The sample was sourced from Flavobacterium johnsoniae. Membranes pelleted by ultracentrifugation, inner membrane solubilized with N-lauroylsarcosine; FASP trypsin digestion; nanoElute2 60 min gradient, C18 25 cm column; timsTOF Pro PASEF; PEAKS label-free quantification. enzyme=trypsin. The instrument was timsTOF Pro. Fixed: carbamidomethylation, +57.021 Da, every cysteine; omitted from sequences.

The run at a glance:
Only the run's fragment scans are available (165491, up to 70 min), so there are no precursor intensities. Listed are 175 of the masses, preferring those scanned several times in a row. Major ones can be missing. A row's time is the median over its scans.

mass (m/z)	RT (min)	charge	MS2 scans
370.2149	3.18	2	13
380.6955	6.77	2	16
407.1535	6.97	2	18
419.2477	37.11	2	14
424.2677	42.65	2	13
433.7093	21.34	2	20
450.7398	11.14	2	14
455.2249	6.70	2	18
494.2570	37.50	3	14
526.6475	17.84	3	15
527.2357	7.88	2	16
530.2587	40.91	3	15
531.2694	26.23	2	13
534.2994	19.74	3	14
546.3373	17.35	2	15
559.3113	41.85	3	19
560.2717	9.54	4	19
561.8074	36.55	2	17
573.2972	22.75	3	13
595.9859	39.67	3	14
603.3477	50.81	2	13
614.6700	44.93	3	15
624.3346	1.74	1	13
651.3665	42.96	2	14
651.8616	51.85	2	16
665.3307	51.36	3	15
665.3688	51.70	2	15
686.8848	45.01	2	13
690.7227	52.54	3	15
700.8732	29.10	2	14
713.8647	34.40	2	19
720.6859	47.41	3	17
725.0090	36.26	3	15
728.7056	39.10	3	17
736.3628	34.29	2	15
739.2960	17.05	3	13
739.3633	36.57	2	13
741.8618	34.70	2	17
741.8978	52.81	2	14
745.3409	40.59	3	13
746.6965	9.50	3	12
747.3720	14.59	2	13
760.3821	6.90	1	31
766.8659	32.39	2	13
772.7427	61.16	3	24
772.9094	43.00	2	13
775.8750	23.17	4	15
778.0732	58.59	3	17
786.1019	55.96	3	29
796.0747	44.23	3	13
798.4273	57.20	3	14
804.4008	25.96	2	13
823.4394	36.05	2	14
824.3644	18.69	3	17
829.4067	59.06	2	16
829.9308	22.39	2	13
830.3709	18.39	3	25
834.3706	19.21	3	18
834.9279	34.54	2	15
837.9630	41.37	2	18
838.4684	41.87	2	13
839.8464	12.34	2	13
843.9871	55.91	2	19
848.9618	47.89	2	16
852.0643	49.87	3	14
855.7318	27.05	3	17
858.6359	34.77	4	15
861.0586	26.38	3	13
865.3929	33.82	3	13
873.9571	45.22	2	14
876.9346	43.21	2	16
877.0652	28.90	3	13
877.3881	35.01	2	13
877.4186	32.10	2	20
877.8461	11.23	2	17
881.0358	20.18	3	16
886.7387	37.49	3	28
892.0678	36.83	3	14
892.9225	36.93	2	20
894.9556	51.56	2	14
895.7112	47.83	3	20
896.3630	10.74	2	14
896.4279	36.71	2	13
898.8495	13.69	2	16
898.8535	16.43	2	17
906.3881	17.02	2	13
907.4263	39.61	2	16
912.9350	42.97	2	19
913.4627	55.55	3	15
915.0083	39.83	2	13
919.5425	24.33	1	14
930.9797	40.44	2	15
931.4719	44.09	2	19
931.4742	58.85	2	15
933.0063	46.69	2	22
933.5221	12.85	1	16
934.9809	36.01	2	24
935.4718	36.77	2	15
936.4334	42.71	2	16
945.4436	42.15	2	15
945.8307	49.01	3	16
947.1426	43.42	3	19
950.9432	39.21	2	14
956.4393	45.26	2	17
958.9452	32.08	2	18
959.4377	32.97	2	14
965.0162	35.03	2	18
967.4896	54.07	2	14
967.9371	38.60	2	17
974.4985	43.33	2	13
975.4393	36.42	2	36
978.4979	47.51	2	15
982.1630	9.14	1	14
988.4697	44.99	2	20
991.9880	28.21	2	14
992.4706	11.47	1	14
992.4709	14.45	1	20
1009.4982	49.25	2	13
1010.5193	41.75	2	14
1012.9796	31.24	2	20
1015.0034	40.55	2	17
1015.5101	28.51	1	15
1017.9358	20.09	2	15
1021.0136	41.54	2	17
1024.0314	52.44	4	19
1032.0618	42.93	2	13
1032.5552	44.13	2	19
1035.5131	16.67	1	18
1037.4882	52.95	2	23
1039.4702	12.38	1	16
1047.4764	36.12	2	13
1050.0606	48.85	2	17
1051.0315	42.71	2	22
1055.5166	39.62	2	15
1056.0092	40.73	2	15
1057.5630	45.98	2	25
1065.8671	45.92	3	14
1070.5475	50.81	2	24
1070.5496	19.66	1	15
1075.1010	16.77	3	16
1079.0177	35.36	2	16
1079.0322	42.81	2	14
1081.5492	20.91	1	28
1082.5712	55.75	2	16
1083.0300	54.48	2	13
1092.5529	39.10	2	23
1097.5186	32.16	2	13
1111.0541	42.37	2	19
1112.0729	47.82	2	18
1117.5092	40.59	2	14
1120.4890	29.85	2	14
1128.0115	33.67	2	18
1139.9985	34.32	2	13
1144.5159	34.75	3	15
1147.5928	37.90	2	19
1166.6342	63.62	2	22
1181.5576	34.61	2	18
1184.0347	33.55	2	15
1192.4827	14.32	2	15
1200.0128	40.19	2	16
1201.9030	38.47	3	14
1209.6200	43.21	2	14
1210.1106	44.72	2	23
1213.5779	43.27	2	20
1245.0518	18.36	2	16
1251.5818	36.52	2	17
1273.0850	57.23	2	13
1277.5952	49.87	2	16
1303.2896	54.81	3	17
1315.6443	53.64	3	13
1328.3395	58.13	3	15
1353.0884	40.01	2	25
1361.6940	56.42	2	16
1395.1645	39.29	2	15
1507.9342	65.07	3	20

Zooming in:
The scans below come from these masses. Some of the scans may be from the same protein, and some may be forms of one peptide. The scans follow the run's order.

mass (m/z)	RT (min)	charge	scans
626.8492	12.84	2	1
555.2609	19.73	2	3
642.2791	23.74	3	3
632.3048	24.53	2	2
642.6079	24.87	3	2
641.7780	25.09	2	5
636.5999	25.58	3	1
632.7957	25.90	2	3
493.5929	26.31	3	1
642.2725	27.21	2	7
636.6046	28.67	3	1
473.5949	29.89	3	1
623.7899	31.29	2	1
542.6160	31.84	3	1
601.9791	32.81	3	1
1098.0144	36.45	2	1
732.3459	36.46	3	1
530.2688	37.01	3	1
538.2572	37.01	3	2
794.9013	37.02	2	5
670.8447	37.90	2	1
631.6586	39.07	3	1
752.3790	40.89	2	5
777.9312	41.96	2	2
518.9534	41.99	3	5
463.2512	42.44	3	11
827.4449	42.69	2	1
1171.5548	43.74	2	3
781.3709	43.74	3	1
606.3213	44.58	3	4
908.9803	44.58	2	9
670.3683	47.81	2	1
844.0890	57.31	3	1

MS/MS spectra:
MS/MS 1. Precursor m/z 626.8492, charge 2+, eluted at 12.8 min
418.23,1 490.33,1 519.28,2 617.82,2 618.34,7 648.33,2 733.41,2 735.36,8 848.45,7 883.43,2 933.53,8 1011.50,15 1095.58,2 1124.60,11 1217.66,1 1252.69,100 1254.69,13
Assigned peaks:
418.23: b7++
519.28: y4+
618.34: parent-NH3++
648.33: y5+
735.36: y6+
848.45: y7+
1011.50: y8+
1124.60: y9+
1252.69: parent+
Proposed sequence: KIYLSETDRK
Reliability: very strong
Source protein: Large ribosomal subunit assembly factor BipA (bipA, A0A1M5JGF5)

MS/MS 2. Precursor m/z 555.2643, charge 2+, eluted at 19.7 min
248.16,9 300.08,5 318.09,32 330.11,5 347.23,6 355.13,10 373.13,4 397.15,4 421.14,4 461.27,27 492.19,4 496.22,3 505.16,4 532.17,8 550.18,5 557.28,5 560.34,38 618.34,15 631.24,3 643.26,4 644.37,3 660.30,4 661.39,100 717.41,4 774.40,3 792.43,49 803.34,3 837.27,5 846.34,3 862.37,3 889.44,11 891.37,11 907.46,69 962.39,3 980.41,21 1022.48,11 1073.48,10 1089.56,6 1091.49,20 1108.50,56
Assigned peaks:
248.16: y2+
300.08: b3-H2O+
318.09: b3+
347.23: y3+
461.27: y4+
532.17: b5-H2O+
550.18: b5+
560.34: y5+
631.24: b6-H2O+
644.37: y6-NH3+
661.39: y6+
792.43: y7+
862.37: b8+
907.46: y8+
1022.48: y9+
Proposed sequence: SDDMTVNVTK
Reliability: very strong
Source protein: Large ribosomal subunit assembly factor BipA (bipA, A0A1M5JGF5)

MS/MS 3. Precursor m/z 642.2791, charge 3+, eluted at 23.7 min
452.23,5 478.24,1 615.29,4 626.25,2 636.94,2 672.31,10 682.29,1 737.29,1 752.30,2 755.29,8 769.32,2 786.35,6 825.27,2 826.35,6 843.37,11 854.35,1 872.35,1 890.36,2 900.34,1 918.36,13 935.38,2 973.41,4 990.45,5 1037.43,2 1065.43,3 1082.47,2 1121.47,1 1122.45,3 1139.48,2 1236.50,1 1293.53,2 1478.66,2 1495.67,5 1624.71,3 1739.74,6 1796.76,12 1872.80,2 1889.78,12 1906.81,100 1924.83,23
Assigned peaks:
452.23: y3+
615.29: y4+
626.25: b6-NH3+
672.31: y5+
755.29: b7-NH3+
769.32: y6-NH3+
786.35: y6+
826.35: y7-NH3+
843.37: y7+
918.36: b8-NH3+
935.38: b8+
973.41: y8-NH3+
990.45: y8+
1065.43: b9-NH3+
1121.47: b10-H2O+
1122.45: b10-NH3+
1139.48: b10+
1236.50: b11-NH3+
1478.66: y12-NH3+
1495.67: y12+
1624.71: y13+
1739.74: y14+
1796.76: y15+
1924.83: parent+
Proposed sequence: QGDEGREYFGNGYNYR
Reliability: very strong
Source protein: Outer membrane protein beta-barrel domain-containing protein (SAMN05444388_101864, A0A1M5HHW4)

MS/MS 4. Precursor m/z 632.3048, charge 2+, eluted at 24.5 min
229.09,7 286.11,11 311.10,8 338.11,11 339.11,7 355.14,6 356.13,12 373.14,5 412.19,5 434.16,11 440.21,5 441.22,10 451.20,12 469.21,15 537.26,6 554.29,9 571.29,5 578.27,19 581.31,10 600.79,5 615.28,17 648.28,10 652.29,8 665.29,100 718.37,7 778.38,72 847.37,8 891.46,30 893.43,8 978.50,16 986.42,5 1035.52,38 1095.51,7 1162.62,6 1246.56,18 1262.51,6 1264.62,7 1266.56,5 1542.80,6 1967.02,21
Assigned peaks:
229.09: b2+
286.11: b3+
355.14: b4-H2O+
373.14: b4+
469.21: b5-NH3+
578.27: y5+
581.31: b6-H2O+
648.28: y6-NH3+
665.29: y6+
778.38: y7+
891.46: y8+
978.50: y9+
1035.52: y10+
Proposed sequence: NNGSLISMENGK
Reliability: very strong
Source protein: Large ribosomal subunit assembly factor BipA (bipA, A0A1M5JGF5)

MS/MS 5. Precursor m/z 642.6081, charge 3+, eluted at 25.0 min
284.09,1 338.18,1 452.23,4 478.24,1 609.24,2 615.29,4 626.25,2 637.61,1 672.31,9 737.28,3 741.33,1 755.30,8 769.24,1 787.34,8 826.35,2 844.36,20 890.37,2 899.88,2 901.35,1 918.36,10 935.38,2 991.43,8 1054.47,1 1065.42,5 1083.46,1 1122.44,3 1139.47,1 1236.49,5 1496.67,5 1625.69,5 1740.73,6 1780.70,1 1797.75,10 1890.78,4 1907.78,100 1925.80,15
Relative to scan 3, this peptide measures about 0.99 Da heavier. Shared peaks include that scan's b8+, b10+, y3+, y4+ and y5+. Moved by the same mass: scan 3's y6+ to 787.34, y7+ to 844.36, y8+ to 991.43, y12+ to 1496.67, y13+ to 1625.69.
Assigned peaks:
284.09: b3-NH3+
338.18: y2+
452.23: y3+
615.29: y4+
626.25: b6-NH3+
672.31: y5+
755.30: b7-NH3+
787.34: y6+
844.36: y7+
890.37: y15-H2O++
918.36: b8-NH3+
935.38: b8+
991.43: y8+
1065.42: b9-NH3+
1122.44: b10-NH3+
1139.47: b10+
1236.49: b11-H2O+
1496.67: y12+
1625.69: y13+
1740.73: y14+
1780.70: y15-NH3+
1797.75: y15+
1925.80: parent+
Proposed sequence: QGDEGREYFGN[+0.9840]GYNYR
Reliability: very strong
Source protein: Outer membrane protein beta-barrel domain-containing protein (SAMN05444388_101864, A0A1M5HHW4)

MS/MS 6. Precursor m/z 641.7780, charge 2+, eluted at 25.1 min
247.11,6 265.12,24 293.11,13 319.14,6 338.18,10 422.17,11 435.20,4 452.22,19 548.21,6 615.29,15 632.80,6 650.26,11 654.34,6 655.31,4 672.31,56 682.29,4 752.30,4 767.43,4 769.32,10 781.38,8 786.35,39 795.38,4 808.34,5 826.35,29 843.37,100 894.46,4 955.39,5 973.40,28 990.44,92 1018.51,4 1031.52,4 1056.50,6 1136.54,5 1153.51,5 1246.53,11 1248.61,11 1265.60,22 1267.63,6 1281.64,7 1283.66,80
Against scan 3, this peptide measures about 642.27 Da lighter. The peaks in common include that scan's y3+, y4+, y5+, y6+, y7+ and y8+. Moved by the same mass: that scan's b8+ to 293.11 (b2+ here).
Assigned peaks:
265.12: a2+
293.11: b2+
319.14: internal-FGN
338.18: y2+
422.17: b3-H2O+
435.20: y3-NH3+
452.22: y3+
615.29: y4+
650.26: b6-H2O+
672.31: y5+
769.32: y6-NH3+
786.35: y6+
826.35: y7-NH3+
843.37: y7+
973.40: y8-NH3+
990.44: y8+
1153.51: y9+
Proposed sequence: EYFGNGYNYR
Reliability: very strong
Source protein: Outer membrane protein beta-barrel domain-containing protein (SAMN05444388_101864, A0A1M5HHW4)

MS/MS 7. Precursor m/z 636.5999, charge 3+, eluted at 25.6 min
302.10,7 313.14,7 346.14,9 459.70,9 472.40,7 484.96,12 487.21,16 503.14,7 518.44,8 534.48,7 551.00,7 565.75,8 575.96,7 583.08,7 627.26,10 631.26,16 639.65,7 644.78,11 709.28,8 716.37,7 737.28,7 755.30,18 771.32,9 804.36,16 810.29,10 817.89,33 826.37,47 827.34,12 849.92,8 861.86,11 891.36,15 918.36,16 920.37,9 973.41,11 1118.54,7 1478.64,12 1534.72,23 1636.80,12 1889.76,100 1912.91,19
Assigned peaks:
313.14: b6-H2O++
487.21: y8++
627.26: b11++
755.30: b7-NH3+
804.36: y13++
861.86: y14++
918.36: b8-NH3+
973.41: y8+
1478.64: y12+
Proposed sequence: QGDEGREYFGNGYN[-17.0265]YR
Reliability: very weak
Competing matches: QGDEGREYFGN[-17.0265]GYNYR - very weak
Source protein: Outer membrane protein beta-barrel domain-containing protein (SAMN05444388_101864, A0A1M5HHW4), if the peptide is right

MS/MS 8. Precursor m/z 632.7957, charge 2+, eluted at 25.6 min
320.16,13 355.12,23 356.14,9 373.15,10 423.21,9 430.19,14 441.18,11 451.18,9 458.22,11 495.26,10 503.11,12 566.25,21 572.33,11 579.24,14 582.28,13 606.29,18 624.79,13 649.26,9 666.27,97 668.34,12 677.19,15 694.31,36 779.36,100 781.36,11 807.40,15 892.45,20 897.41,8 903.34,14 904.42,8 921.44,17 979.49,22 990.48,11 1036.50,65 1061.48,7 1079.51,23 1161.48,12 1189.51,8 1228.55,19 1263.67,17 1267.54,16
Against scan 4, this peptide measures about 0.98 Da heavier. Shared peaks include that scan's b4+. Shifted by that mass: that scan's y5+ to 579.24, y6+ to 666.27, y7+ to 779.36, y8+ to 892.45, y10+ to 1036.50.
Assigned peaks:
373.15: b4+
430.19: y4-H2O+
579.24: y5+
582.28: b6-NH3+
666.27: y6+
779.36: y7+
892.45: y8+
1036.50: y10+
Proposed sequence: NNGSLISMEN[+0.9840]GK
Reliability: strong
Source protein: Large ribosomal subunit assembly factor BipA (bipA, A0A1M5JGF5)

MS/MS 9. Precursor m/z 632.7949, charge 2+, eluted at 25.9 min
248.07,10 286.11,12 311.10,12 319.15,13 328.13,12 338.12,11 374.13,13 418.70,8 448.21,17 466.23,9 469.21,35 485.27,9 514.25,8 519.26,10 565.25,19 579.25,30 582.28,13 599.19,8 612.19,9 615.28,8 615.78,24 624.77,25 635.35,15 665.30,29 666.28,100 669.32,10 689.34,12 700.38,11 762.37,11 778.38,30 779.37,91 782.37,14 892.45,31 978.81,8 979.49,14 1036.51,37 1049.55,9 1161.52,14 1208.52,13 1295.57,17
The same precursor as scan 8 and at about the same time. Shared peaks include scan 8's y5+, y6+, y7+, y8+ and y10+.
Assigned peaks:
448.21: y4+
469.21: b5-NH3+
579.25: y5+
666.28: y6+
669.32: b7-NH3+
779.37: y7+
892.45: y8+
979.49: y9+
1036.51: y10+
Proposed sequence: NNGSLISMEN[+0.9840]GK
Reliability: strong
Source protein: Large ribosomal subunit assembly factor BipA (bipA, A0A1M5JGF5)

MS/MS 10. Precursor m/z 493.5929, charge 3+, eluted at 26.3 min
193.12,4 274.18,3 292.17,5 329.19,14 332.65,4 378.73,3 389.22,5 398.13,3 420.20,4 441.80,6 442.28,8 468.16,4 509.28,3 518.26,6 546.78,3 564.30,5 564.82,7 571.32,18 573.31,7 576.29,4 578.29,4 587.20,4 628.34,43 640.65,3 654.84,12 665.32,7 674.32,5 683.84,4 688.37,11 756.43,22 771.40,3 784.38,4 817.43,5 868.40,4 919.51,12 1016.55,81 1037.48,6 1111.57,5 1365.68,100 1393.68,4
Assigned peaks:
292.17: internal-YK
329.19: y3+
378.73: y7++
389.22: internal-PYK
442.28: y4+
518.26: internal-EPYK
564.30: y10-H2O++
571.32: y5+
573.31: y10++
628.34: y6+
654.84: y11++
688.37: internal-PYKGEI
756.43: y7+
919.51: y8+
1016.55: y9+
1037.48: b9+
1365.68: y12+
Proposed sequence: IGYEPYKGEIPGR
Reliability: very strong
Source protein: Large ribosomal subunit assembly factor BipA (bipA, A0A1M5JGF5)

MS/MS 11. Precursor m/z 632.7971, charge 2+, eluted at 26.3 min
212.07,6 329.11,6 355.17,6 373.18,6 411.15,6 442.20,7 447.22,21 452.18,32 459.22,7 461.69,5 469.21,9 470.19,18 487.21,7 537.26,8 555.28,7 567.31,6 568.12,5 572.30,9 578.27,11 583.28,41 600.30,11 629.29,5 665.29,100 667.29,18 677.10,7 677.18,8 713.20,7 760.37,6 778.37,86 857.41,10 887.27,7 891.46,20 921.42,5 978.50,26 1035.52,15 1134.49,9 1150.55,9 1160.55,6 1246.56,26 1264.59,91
Relative to scan 4, this peptide measures about 0.98 Da heavier. Shared peaks include scan 4's y5+, y6+, y7+, y8+, y9+ and y10+.
Assigned peaks:
212.07: b2-H2O+
447.22: y4+
459.22: a5+
469.21: b5-H2O+
470.19: b5-NH3+
487.21: b5+
572.30: a6+
578.27: y5+
583.28: b6-NH3+
600.30: b6+
665.29: y6+
760.37: y7-H2O+
778.37: y7+
891.46: y8+
978.50: y9+
1035.52: y10+
1150.55: y11+
1264.59: parent+
Proposed sequence: NN[+0.9840]GSLISMENGK
Reliability: strong
Source protein: Large ribosomal subunit assembly factor BipA (bipA, A0A1M5JGF5)

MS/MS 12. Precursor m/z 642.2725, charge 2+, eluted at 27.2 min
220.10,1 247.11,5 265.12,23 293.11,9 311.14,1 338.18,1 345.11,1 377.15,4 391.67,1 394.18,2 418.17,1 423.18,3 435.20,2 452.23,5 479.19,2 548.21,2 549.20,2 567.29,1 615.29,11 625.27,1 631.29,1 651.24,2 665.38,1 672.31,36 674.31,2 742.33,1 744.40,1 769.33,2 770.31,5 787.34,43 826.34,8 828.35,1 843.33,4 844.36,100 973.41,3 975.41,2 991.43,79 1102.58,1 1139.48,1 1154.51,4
Relative to scan 6, this peptide measures about 0.99 Da heavier. The peaks in common include that scan's b2+, y2+, y3+, y4+ and y5+. Moved by the same mass: scan 6's y6+ to 787.34, y7+ to 844.36, y8+ to 991.43, y9+ to 1154.51.
Assigned peaks:
265.12: a2+
293.11: b2+
338.18: y2+
377.15: internal-FGN[+0.9840]G
394.18: y6++
435.20: y3-NH3+
452.23: y3+
479.19: b4-H2O+
615.29: y4+
651.24: b6-H2O+
672.31: y5+
770.31: y6-NH3+
787.34: y6+
844.36: y7+
991.43: y8+
1154.51: y9+
Proposed sequence: EYFGN[+0.9840]GYNYR
Reliability: very strong
Source protein: Outer membrane protein beta-barrel domain-containing protein (SAMN05444388_101864, A0A1M5HHW4)

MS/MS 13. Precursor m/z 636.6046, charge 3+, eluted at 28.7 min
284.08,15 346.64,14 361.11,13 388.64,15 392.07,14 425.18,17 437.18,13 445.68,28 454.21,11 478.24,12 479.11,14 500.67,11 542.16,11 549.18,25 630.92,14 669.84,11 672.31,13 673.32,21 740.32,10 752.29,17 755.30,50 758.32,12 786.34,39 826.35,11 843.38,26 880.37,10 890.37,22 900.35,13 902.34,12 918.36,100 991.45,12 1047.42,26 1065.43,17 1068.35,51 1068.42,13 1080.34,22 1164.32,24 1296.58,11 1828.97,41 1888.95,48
Against scan 3, the neutral mass is about 17.02 Da lighter. Shared peaks include that scan's y5+ and y7+. Shifted by that mass: scan 3's b8+ to 918.36.
Assigned peaks:
630.92: parent-NH3+++
672.31: y5+
755.30: b7+
826.35: y7-NH3+
843.38: y7+
890.37: y15-NH3++
900.35: b8-H2O+
918.36: b8+
1047.42: b9-H2O+
1065.43: b9+
Proposed sequence: [-17.0265]-QGDEGREYFGNGYNYR
Reliability: strong
Source protein: Outer membrane protein beta-barrel domain-containing protein (SAMN05444388_101864, A0A1M5HHW4)

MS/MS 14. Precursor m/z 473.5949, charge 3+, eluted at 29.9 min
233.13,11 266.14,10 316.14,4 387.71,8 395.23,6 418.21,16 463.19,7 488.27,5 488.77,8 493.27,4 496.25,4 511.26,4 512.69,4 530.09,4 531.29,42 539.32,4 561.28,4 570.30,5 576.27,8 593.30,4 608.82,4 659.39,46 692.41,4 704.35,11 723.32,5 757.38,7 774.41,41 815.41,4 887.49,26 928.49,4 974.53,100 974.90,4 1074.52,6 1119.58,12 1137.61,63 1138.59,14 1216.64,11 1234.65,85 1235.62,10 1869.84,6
Assigned peaks:
266.14: y4++
387.71: y6++
418.21: y3+
531.29: y4+
576.27: internal-PYSID
608.82: y10-H2O++
659.39: y5+
757.38: y6-NH3+
774.41: y6+
887.49: y7+
974.53: y8+
1119.58: y9-H2O+
1137.61: y9+
1216.64: y10-H2O+
1234.65: y10+
Proposed sequence: AIPYSIDKLQDR
Reliability: very strong
Source protein: Large ribosomal subunit assembly factor BipA (bipA, A0A1M5JGF5)

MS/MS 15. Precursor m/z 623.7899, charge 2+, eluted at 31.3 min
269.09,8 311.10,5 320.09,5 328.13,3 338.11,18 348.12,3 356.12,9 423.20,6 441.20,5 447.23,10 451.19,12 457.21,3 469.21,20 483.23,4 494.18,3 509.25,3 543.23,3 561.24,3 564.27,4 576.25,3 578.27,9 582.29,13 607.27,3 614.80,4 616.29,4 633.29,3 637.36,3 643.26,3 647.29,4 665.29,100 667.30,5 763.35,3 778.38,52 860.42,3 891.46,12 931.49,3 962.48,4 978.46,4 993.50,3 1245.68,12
Assigned peaks:
269.09: b3+
338.11: b4-H2O+
348.12: internal-SME
356.12: b4+
451.19: b5-H2O+
469.21: b5+
509.25: y10-H2O++
561.24: y5-NH3+
564.27: b6-H2O+
578.27: y5+
582.29: b6+
647.29: y6-H2O+
665.29: y6+
778.38: y7+
891.46: y8+
Proposed sequence: N[-17.0265]NGSLISMENGK
Reliability: very weak
Competing matches: NN[-17.0265]GSLISMENGK - very weak
Source protein: Large ribosomal subunit assembly factor BipA (bipA, A0A1M5JGF5), if the peptide is right

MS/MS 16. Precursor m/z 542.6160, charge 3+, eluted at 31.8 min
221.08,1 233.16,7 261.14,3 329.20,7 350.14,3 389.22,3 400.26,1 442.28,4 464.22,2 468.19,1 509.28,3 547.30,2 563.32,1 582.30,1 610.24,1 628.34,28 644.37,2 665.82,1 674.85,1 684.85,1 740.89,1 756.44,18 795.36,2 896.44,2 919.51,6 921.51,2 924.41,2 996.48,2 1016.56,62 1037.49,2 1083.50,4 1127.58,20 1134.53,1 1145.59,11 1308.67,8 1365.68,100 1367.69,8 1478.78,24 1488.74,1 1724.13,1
Against scan 10, the neutral mass is about 147.07 Da heavier. Shared peaks include scan 10's y3+, y4+, y6+, y7+, y8+, y9+ and y12+.
Assigned peaks:
233.16: a2+
329.20: y3+
350.14: internal-GYE
389.22: internal-PYK
442.28: y4+
628.34: y6+
756.44: y7+
919.51: y8+
1016.56: y9+
1127.58: y10-H2O+
1145.59: y10+
1308.67: y11+
1365.68: y12+
1478.78: y13+
Proposed sequence: FIGYEPYKGEIPGR
Reliability: very strong
Source protein: Large ribosomal subunit assembly factor BipA (bipA, A0A1M5JGF5)

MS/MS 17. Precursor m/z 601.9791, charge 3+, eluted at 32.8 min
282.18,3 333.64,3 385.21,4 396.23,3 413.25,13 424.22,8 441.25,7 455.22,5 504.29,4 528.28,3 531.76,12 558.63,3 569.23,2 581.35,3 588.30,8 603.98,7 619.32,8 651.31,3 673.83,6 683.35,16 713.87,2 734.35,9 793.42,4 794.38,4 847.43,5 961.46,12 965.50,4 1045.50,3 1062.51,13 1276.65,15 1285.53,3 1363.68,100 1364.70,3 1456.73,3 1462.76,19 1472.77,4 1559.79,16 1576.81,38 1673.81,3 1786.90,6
Assigned peaks:
413.25: a5+
424.22: y7++
441.25: b5+
504.29: y4+
528.28: b6+
531.76: y9++
588.30: y10++
619.32: y5+
673.83: y12-NH3++
734.35: y6+
847.43: y7+
961.46: y8+
1045.50: y9-NH3+
1062.51: y9+
1276.65: y11+
1363.68: y12+
1462.76: y13+
1559.79: y14-NH3+
1576.81: y14+
Proposed sequence: GGLNVSTLTNIDDNRSK
Reliability: very strong
Source protein: Outer membrane protein beta-barrel domain-containing protein (SAMN05444388_101864, A0A1M5HHW4)

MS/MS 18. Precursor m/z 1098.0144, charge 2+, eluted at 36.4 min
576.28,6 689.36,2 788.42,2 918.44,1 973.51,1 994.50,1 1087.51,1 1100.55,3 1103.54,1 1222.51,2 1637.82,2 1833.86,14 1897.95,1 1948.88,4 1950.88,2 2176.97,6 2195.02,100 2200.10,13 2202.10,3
Assigned peaks:
576.28: y5+
689.36: y6+
788.42: y7+
973.51: y9+
1222.51: b10+
1833.86: y16+
1948.88: y17+
2195.02: parent+
Proposed sequence: FVDPNEDIYEGQVIGENTR
Reliability: strong
Source protein: Large ribosomal subunit assembly factor BipA (bipA, A0A1M5JGF5)

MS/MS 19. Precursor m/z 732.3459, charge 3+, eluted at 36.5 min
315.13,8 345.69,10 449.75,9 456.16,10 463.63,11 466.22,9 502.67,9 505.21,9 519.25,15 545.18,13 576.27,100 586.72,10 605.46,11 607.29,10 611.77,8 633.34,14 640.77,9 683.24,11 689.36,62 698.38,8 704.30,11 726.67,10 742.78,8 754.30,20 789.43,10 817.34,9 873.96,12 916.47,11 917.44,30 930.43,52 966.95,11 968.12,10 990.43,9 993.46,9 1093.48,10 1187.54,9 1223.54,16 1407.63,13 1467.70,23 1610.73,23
Assigned peaks:
315.13: internal-EGQ
519.25: y4+
576.27: y5+
689.36: y6+
726.67: parent-NH3+++
817.34: b7+
916.47: y8+
917.44: y16++
930.43: b8+
1093.48: b9+
1407.63: b12+
Proposed sequence: FVDPNEDIYEGQVIGENTR
Reliability: very strong
Source protein: Large ribosomal subunit assembly factor BipA (bipA, A0A1M5JGF5)

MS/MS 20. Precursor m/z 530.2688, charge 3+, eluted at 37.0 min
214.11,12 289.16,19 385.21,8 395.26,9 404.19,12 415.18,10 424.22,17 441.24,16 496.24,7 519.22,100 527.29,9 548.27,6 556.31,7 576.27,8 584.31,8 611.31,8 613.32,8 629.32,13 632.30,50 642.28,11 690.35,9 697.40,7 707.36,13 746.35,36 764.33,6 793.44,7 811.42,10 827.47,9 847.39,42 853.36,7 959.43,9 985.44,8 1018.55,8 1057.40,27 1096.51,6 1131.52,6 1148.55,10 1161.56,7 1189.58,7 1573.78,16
Relative to scan 17, this peptide measures about 215.13 Da lighter. Shared peaks include scan 17's b5+. Moved by the same mass: scan 17's y4+ to 289.16 (y2+ here), y5+ to 404.19 (y3+ here), y6+ to 519.22 (y4+ here), y7+ to 632.30 (y5+ here), y8+ to 746.35 (y6+ here).
Assigned peaks:
289.16: y2+
404.19: y3+
424.22: b5-NH3+
441.24: b5+
519.22: y4+
611.31: b7-H2O+
629.32: b7+
632.30: y5+
746.35: y6+
847.39: y7+
1131.52: y10-NH3+
1148.55: y10+
Proposed sequence: GGLNVSTLTNIDDNR
Reliability: very strong
Source protein: Outer membrane protein beta-barrel domain-containing protein (SAMN05444388_101864, A0A1M5HHW4)

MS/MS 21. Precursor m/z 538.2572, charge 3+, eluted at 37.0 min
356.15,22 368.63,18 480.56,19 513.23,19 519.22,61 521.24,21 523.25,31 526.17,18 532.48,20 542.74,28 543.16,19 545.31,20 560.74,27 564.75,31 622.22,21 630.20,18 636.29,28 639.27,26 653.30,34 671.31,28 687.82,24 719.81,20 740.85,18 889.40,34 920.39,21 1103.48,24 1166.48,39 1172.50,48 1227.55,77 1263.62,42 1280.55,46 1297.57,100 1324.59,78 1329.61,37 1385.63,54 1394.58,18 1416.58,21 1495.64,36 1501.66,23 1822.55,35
Assigned peaks:
543.16: y4+
636.29: y11++
740.85: y13-H2O++
1172.50: y10+
1324.59: b13+
1385.63: y12+
Proposed sequence: GGLNVSTLTNIDDNR + an aluminium ion in place of three protons (+23.958 Da) (site open)
Reliability: very weak
Source protein: Outer membrane protein beta-barrel domain-containing protein (SAMN05444388_101864, A0A1M5HHW4), if the peptide is right

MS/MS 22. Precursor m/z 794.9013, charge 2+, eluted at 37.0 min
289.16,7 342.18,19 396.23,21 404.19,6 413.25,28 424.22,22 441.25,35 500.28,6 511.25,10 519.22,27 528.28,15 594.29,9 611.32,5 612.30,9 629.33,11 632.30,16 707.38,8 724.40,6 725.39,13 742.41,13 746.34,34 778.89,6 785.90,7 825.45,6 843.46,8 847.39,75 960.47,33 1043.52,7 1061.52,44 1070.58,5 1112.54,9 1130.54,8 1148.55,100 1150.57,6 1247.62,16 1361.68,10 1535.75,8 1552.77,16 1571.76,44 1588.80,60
Same neutral mass as scan 20, at another charge and at about the same time. Shared peaks include scan 20's b7+, y2+, y3+, y4+, y5+, y6+, y7+ and y10+.
Assigned peaks:
289.16: y2+
342.18: b4+
404.19: y3+
413.25: a5+
424.22: b5-NH3+
441.25: b5+
500.28: a6+
511.25: b6-NH3+
519.22: y4+
528.28: b6+
611.32: b7-H2O+
612.30: b7-NH3+
629.33: b7+
632.30: y5+
724.40: b8-H2O+
725.39: b8-NH3+
742.41: b8+
746.34: y6+
785.90: parent-H2O++
825.45: b9-H2O+
843.46: b9+
847.39: y7+
960.47: y8+
1043.52: y9-H2O+
1061.52: y9+
1070.58: b11+
1130.54: y10-H2O+
1148.55: y10+
1247.62: y11+
1361.68: y12+
1588.80: parent+
Proposed sequence: GGLNVSTLTNIDDNR
Reliability: very strong
Source protein: Outer membrane protein beta-barrel domain-containing protein (SAMN05444388_101864, A0A1M5HHW4)

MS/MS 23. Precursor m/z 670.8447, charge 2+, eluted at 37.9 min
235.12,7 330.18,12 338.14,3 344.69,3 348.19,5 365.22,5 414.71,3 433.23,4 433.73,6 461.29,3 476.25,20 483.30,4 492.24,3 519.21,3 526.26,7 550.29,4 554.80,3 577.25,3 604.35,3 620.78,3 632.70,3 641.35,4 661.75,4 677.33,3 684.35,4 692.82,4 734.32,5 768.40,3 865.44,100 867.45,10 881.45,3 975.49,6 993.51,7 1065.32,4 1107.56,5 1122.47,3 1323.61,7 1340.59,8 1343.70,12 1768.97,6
Assigned peaks:
330.18: b3-H2O+
348.19: b3+
433.23: y7++
476.25: b4+
526.26: y4+
684.35: b6-H2O+
768.40: y6+
865.44: y7+
975.49: y8-H2O+
993.51: y8+
Proposed sequence: FSLQPELTYSR
Reliability: moderate
Source protein: Outer membrane protein beta-barrel domain-containing protein (SAMN05444388_101864, A0A1M5HHW4), if the peptide is right

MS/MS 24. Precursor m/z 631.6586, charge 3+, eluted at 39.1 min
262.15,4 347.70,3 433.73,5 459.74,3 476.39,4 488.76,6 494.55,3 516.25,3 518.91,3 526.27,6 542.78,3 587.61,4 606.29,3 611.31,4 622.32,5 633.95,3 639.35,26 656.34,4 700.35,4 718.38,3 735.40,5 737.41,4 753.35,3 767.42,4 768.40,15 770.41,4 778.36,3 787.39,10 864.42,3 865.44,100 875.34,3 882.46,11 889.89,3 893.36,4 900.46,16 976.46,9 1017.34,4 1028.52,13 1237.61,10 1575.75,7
Assigned peaks:
262.15: y2+
526.27: y4+
622.32: y5-NH3+
639.35: y5+
700.35: b5+
768.40: y6+
787.39: b6+
865.44: y7+
882.46: b7-H2O+
900.46: b7+
976.46: y8-NH3+
1028.52: b8+
1237.61: b10-NH3+
Proposed sequence: FNKYFSLQPELTYSR
Reliability: moderate
Competing matches: FNKYFSLQPEITYSR - very weak
Source protein: Outer membrane protein beta-barrel domain-containing protein (SAMN05444388_101864, A0A1M5HHW4)

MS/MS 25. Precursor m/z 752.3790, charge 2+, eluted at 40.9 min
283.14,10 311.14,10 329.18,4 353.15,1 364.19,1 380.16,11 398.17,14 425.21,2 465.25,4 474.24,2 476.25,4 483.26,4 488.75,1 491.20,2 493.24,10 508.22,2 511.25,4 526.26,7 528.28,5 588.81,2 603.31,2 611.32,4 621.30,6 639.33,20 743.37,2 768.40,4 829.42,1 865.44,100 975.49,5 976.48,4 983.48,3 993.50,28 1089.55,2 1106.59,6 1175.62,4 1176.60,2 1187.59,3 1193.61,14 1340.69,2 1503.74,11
Assigned peaks:
283.14: a2+
311.14: b2+
329.18: internal-SLQ
380.16: b3-H2O+
398.17: b3+
425.21: y3+
476.25: internal-FSLQ
483.26: a4+
488.75: y8-NH3++
493.24: b4-H2O+
511.25: b4+
526.26: y4+
588.81: y10-NH3++
621.30: b5-H2O+
743.37: parent-H2O++
768.40: y6+
865.44: y7+
975.49: y8-H2O+
976.48: y8-NH3+
993.50: y8+
1089.55: y9-NH3+
1106.59: y9+
1175.62: y10-H2O+
1176.60: y10-NH3+
1193.61: y10+
1340.69: y11+
1503.74: parent+
Proposed sequence: YFSLQPELTYSR
Reliability: moderate
Competing matches: YFSLQPEITYSR - very weak
Source protein: Outer membrane protein beta-barrel domain-containing protein (SAMN05444388_101864, A0A1M5HHW4)

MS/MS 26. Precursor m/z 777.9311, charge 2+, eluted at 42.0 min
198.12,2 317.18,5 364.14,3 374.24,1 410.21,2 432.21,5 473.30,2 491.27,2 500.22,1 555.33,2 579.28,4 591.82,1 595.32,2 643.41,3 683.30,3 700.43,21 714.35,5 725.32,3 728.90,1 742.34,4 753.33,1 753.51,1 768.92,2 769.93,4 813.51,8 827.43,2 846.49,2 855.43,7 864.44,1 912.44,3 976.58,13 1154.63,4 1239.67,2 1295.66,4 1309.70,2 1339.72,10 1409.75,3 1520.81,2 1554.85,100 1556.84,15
Assigned peaks:
198.12: b2-H2O+
317.18: b3+
374.24: y3+
432.21: b4+
473.30: y4+
579.28: b5+
643.41: y6+
700.43: y7+
714.35: a6+
725.32: b6-NH3+
742.34: b6+
768.92: parent-H2O++
813.51: y8+
827.43: a7+
855.43: b7+
912.44: b8+
976.58: y9+
1295.66: b12+
1339.72: y12+
1554.85: parent+
Proposed sequence: SKTDFYIGGLVNIK
Reliability: very strong
Source protein: Outer membrane protein beta-barrel domain-containing protein (SAMN05444388_101864, A0A1M5HHW4)

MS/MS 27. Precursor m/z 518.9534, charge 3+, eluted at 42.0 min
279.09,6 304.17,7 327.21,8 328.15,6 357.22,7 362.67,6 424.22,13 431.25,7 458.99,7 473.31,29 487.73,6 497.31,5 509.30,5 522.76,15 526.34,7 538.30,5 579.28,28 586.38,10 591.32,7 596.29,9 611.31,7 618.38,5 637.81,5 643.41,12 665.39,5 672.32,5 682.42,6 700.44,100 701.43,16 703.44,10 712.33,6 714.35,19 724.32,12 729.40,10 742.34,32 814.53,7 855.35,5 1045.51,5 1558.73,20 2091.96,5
The same neutral mass as scan 26, in a different charge state and at about the same time. Shared peaks include scan 26's b5+, b6+, y4+, y6+ and y7+.
Assigned peaks:
357.22: y3-NH3+
362.67: b6-H2O++
473.31: y4+
579.28: b5+
591.32: b11++
643.41: y6+
700.44: y7+
714.35: a6+
724.32: b6-H2O+
742.34: b6+
Proposed sequence: SKTDFYIGGLVNIK
Reliability: strong
Source protein: Outer membrane protein beta-barrel domain-containing protein (SAMN05444388_101864, A0A1M5HHW4)

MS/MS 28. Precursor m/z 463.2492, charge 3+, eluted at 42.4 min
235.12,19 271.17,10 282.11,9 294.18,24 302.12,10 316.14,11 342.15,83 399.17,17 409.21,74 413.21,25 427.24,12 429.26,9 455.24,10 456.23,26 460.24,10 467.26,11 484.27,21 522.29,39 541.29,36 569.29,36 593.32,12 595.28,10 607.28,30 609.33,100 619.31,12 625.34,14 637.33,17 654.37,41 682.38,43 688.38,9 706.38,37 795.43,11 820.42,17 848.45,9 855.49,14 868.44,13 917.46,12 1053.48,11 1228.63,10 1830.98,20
Assigned peaks:
294.18: y2+
342.15: b3+
409.21: y3+
413.21: internal-PSLD
427.24: a4+
455.24: b4+
467.26: y9++
522.29: y4+
609.33: y5+
625.34: b6+
682.38: b7+
706.38: y6+
820.42: y8+
848.45: b9-H2O+
Proposed sequence: GFHILGGPSLDFK
Reliability: very strong
Source protein: Outer membrane protein beta-barrel domain-containing protein (SAMN05444388_101864, A0A1M5HHW4)

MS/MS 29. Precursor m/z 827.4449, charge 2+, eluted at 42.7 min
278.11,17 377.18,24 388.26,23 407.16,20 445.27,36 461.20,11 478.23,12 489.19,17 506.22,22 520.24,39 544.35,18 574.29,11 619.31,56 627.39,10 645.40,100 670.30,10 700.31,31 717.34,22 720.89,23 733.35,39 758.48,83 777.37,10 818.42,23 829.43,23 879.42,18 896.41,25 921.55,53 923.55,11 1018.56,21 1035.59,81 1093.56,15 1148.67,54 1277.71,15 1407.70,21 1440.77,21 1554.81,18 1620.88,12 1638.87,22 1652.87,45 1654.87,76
Assigned peaks:
278.11: internal-NY
377.18: b3+
388.26: y4+
407.16: internal-NYE
445.27: y5+
489.19: b4-NH3+
506.22: b4+
544.35: y6+
619.31: b5+
627.39: y7-H2O+
645.40: y7+
720.89: y13++
733.35: b6+
758.48: y8+
896.41: b7+
921.55: y9+
1018.56: y10-NH3+
1035.59: y10+
1148.67: y11+
1277.71: y12+
1440.77: y13+
1554.81: y14+
Proposed sequence: VNYELNYLTVGAVAK
Reliability: very strong
Source protein: Outer membrane protein beta-barrel domain-containing protein (SAMN05444388_101864, A0A1M5HHW4)

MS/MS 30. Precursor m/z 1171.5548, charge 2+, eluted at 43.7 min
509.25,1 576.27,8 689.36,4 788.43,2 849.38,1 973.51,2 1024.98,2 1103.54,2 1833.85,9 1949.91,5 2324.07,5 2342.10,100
Compared with scan 18, this peptide measures about 147.08 Da heavier. The peaks in common include that scan's y5+, y6+, y7+, y9+ and y16+.
Assigned peaks:
509.25: b4+
576.27: y5+
689.36: y6+
788.43: y7+
849.38: b7+
973.51: y9+
1833.85: y16+
2342.10: parent+
Proposed sequence: FFVDPNEDIYEGQVIGENTR
Reliability: strong
Source protein: Large ribosomal subunit assembly factor BipA (bipA, A0A1M5JGF5)

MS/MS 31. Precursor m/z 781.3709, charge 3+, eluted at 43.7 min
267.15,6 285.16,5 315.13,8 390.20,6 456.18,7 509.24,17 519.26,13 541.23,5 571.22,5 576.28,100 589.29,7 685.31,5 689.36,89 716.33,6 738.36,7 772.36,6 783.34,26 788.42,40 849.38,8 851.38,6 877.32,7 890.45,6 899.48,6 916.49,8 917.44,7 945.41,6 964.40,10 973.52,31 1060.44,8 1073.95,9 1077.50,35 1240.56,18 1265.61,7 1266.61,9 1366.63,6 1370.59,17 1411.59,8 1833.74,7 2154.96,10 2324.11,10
Same neutral mass as scan 30, in a different charge state and at about the same time. The peaks in common include that scan's b4+, b7+, y5+, y6+, y7+ and y9+.
Assigned peaks:
267.15: a2+
390.20: y3+
456.18: internal-DPNE
509.24: b4+
519.26: y4+
576.28: y5+
689.36: y6+
738.36: y13-H2O++
788.42: y7+
849.38: b7+
916.49: y8+
917.44: y16++
964.40: b8+
973.52: y9+
1077.50: b9+
1240.56: b10+
1265.61: y11+
1266.61: y11+ 13C
Proposed sequence: FFVDPNEDIYEGQVIGENTR
Reliability: very strong
Source protein: Large ribosomal subunit assembly factor BipA (bipA, A0A1M5JGF5)

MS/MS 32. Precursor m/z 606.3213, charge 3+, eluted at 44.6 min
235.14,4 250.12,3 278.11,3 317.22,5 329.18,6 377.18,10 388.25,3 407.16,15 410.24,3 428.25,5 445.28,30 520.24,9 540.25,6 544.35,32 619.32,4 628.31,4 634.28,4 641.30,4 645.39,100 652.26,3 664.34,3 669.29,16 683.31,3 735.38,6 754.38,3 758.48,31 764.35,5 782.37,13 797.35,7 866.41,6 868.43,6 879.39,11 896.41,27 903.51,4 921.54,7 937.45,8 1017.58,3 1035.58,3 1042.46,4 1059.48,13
Compared with scan 29, this peptide measures about 163.07 Da heavier. The peaks in common include that scan's y4+, y5+, y6+, y7+, y8+, y9+ and y10+. Shifted by that mass: scan 29's b3+ to 540.25 (b4+ here), b4+ to 669.29 (b5+ here), b5+ to 782.37 (b6+ here), b6+ to 896.41 (b7+ here), b7+ to 1059.48 (b8+ here).
Assigned peaks:
235.14: a2+
250.12: internal-NY-CO
278.11: internal-NY
317.22: y3+
329.18: internal-TVGA
377.18: b3+
388.25: y4+
407.16: internal-NYE
428.25: y5-NH3+
445.28: y5+
520.24: internal-NYEL
540.25: b4+
544.35: y6+
641.30: a5+
645.39: y7+
652.26: b5-NH3+
669.29: b5+
754.38: a6+
758.48: y8+
764.35: b6-H2O+
782.37: b6+
879.39: b7-NH3+
896.41: b7+
921.54: y9+
1017.58: y10-H2O+
1035.58: y10+
1042.46: b8-NH3+
1059.48: b8+
Proposed sequence: YVNYELNYLTVGAVAK
Reliability: very strong
Source protein: Outer membrane protein beta-barrel domain-containing protein (SAMN05444388_101864, A0A1M5HHW4)

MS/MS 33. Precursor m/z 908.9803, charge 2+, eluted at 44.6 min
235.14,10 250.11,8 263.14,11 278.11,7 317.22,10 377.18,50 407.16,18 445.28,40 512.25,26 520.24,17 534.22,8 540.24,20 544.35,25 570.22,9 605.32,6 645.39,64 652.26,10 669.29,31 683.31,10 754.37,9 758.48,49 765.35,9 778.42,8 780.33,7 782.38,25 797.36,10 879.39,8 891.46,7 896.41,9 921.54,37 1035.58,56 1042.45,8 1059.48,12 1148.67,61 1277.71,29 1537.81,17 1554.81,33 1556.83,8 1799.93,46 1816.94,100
Same neutral mass as scan 32, in a different charge state and at about the same time. Recurring here: scan 32's b8+, y3+, y5+, y6+, y7+, y8+, y9+ and y10+.
Assigned peaks:
263.14: b2+
278.11: internal-NY
317.22: y3+
377.18: b3+
407.16: internal-NYE
445.28: y5+
512.25: a4+
520.24: internal-NYEL
540.24: b4+
544.35: y6+
645.39: y7+
652.26: b5-NH3+
669.29: b5+
758.48: y8+
765.35: b6-NH3+
782.38: b6+
879.39: b7-NH3+
896.41: b7+
921.54: y9+
1035.58: y10+
1042.45: b8-NH3+
1059.48: b8+
1148.67: y11+
1277.71: y12+
1537.81: y14-NH3+
1554.81: y14+
1816.94: parent+
Proposed sequence: YVNYELNYLTVGAVAK
Reliability: very strong
Source protein: Outer membrane protein beta-barrel domain-containing protein (SAMN05444388_101864, A0A1M5HHW4)

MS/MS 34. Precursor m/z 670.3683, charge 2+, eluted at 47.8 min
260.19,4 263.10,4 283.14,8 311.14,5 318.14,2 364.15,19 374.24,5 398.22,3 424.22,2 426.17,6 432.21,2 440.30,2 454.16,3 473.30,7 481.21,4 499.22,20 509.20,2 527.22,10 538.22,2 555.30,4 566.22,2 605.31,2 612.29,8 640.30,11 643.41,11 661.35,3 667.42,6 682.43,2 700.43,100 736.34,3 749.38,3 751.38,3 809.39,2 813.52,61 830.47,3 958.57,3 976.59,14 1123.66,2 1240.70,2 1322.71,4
Relative to scan 27, this peptide measures about 215.12 Da lighter. The peaks in common include that scan's y4+, y6+ and y7+. Moved by the same mass: that scan's b6+ to 527.22 (b4+ here).
Assigned peaks:
260.19: y2+
263.10: internal-DF
364.15: b3+
374.24: y3+
424.22: internal-FYI
473.30: y4+
499.22: a4+
509.20: b4-H2O+
527.22: b4+
640.30: b5+
643.41: y6+
661.35: parent-H2O++
700.43: y7+
736.34: b7-H2O+
813.52: y8+
976.59: y9+
1123.66: y10+
Proposed sequence: TDFYIGGLVNIK
Reliability: very strong
Source protein: Outer membrane protein beta-barrel domain-containing protein (SAMN05444388_101864, A0A1M5HHW4)

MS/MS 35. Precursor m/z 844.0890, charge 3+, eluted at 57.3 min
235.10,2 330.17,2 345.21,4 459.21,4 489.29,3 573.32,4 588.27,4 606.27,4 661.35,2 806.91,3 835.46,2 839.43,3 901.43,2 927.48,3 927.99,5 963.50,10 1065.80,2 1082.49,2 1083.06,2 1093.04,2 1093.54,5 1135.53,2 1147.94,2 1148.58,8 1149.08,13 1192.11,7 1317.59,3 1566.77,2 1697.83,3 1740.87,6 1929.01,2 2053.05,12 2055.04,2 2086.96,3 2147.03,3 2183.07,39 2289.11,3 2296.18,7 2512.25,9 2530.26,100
Assigned peaks:
235.10: b2+
330.17: internal-SLE
345.21: y3+
459.21: b4-H2O+
573.32: y5+
588.27: b5-H2O+
606.27: b5+
835.46: y7+
901.43: b8-H2O+
927.48: y15++
927.99: y15++ 13C
1082.49: b9+
1093.54: b18++
1135.53: b19-NH3++
1148.58: y19++
1149.08: y19++ 13C
1192.11: y20++
1566.77: b13+
1740.87: y14+
2086.96: b17+
2183.07: y18+
2296.18: y19+
2530.26: parent+
Proposed sequence: FSLEEALEYIQKDEYVEVTPK
Reliability: very strong
Source protein: Large ribosomal subunit assembly factor BipA (bipA, A0A1M5JGF5)

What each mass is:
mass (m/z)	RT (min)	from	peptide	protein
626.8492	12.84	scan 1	KIYLSETDRK	bipA
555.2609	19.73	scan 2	SDDMTVNVTK	bipA
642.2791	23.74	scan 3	QGDEGREYFGNGYNYR	Outer membrane protein beta-barrel domain-containing protein (A0A1M5HHW4)
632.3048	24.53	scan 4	NNGSLISMENGK	bipA
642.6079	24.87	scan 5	QGDEGREYFGN[+0.9840]GYNYR	Outer membrane protein beta-barrel domain-containing protein (A0A1M5HHW4)
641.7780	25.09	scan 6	EYFGNGYNYR	Outer membrane protein beta-barrel domain-containing protein (A0A1M5HHW4)
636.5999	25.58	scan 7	QGDEGREYFGNGYN[-17.0265]YR (only a guess)	Outer membrane protein beta-barrel domain-containing protein (A0A1M5HHW4), if the peptide is right
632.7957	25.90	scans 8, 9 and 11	NN[+0.9840]GSLISMENGK	bipA
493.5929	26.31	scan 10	IGYEPYKGEIPGR	bipA
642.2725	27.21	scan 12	EYFGN[+0.9840]GYNYR	Outer membrane protein beta-barrel domain-containing protein (A0A1M5HHW4)
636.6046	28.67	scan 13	[-17.0265]-QGDEGREYFGNGYNYR	Outer membrane protein beta-barrel domain-containing protein (A0A1M5HHW4)
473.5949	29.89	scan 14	AIPYSIDKLQDR	bipA
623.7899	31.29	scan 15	N[-17.0265]NGSLISMENGK (only a guess)	bipA, if the peptide is right
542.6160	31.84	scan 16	FIGYEPYKGEIPGR	bipA
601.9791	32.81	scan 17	GGLNVSTLTNIDDNRSK	Outer membrane protein beta-barrel domain-containing protein (A0A1M5HHW4)
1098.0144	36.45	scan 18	FVDPNEDIYEGQVIGENTR	bipA
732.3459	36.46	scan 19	FVDPNEDIYEGQVIGENTR	bipA
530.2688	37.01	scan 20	GGLNVSTLTNIDDNR	Outer membrane protein beta-barrel domain-containing protein (A0A1M5HHW4)
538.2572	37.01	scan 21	GGLNVSTLTNIDDNR, carrying an aluminium ion in place of three protons (+23.958 Da) at an undetermined site (only a guess)	Outer membrane protein beta-barrel domain-containing protein (A0A1M5HHW4), if the peptide is right
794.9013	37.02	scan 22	GGLNVSTLTNIDDNR	Outer membrane protein beta-barrel domain-containing protein (A0A1M5HHW4)
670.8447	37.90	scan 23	FSLQPELTYSR (uncertain)	Outer membrane protein beta-barrel domain-containing protein (A0A1M5HHW4), if the peptide is right
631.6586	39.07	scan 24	FNKYFSLQPELTYSR (I or L uncertain)	Outer membrane protein beta-barrel domain-containing protein (A0A1M5HHW4)
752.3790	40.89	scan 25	YFSLQPELTYSR (I or L uncertain)	Outer membrane protein beta-barrel domain-containing protein (A0A1M5HHW4)
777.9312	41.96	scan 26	SKTDFYIGGLVNIK	Outer membrane protein beta-barrel domain-containing protein (A0A1M5HHW4)
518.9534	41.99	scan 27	SKTDFYIGGLVNIK	Outer membrane protein beta-barrel domain-containing protein (A0A1M5HHW4)
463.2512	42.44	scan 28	GFHILGGPSLDFK	Outer membrane protein beta-barrel domain-containing protein (A0A1M5HHW4)
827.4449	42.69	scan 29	VNYELNYLTVGAVAK	Outer membrane protein beta-barrel domain-containing protein (A0A1M5HHW4)
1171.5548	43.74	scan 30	FFVDPNEDIYEGQVIGENTR	bipA
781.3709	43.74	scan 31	FFVDPNEDIYEGQVIGENTR	bipA
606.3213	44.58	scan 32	YVNYELNYLTVGAVAK	Outer membrane protein beta-barrel domain-containing protein (A0A1M5HHW4)
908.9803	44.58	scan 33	YVNYELNYLTVGAVAK	Outer membrane protein beta-barrel domain-containing protein (A0A1M5HHW4)
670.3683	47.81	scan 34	TDFYIGGLVNIK	Outer membrane protein beta-barrel domain-containing protein (A0A1M5HHW4)
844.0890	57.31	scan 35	FSLEEALEYIQKDEYVEVTPK	bipA

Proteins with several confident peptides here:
- Scans 1, 2, 4, 8, 9, 10, 11, 14, 16, 18, 19, 30, 31 and 35: 9 peptides of Large ribosomal subunit assembly factor BipA (bipA, A0A1M5JGF5). These scans cover residues 466-503, 506-535, 559-579 and 585-594 of its 598 residues. Scan 15 may belong here too.
- Scans 3, 5, 6, 12, 13, 17, 20, 22, 24, 25, 26, 27, 28, 29, 32, 33 and 34: 11 peptides of Outer membrane protein beta-barrel domain-containing protein (SAMN05444388_101864, A0A1M5HHW4). These scans cover residues 30-105 and 112-124 of its 200 residues. Scans 7, 21 and 23 may belong here too.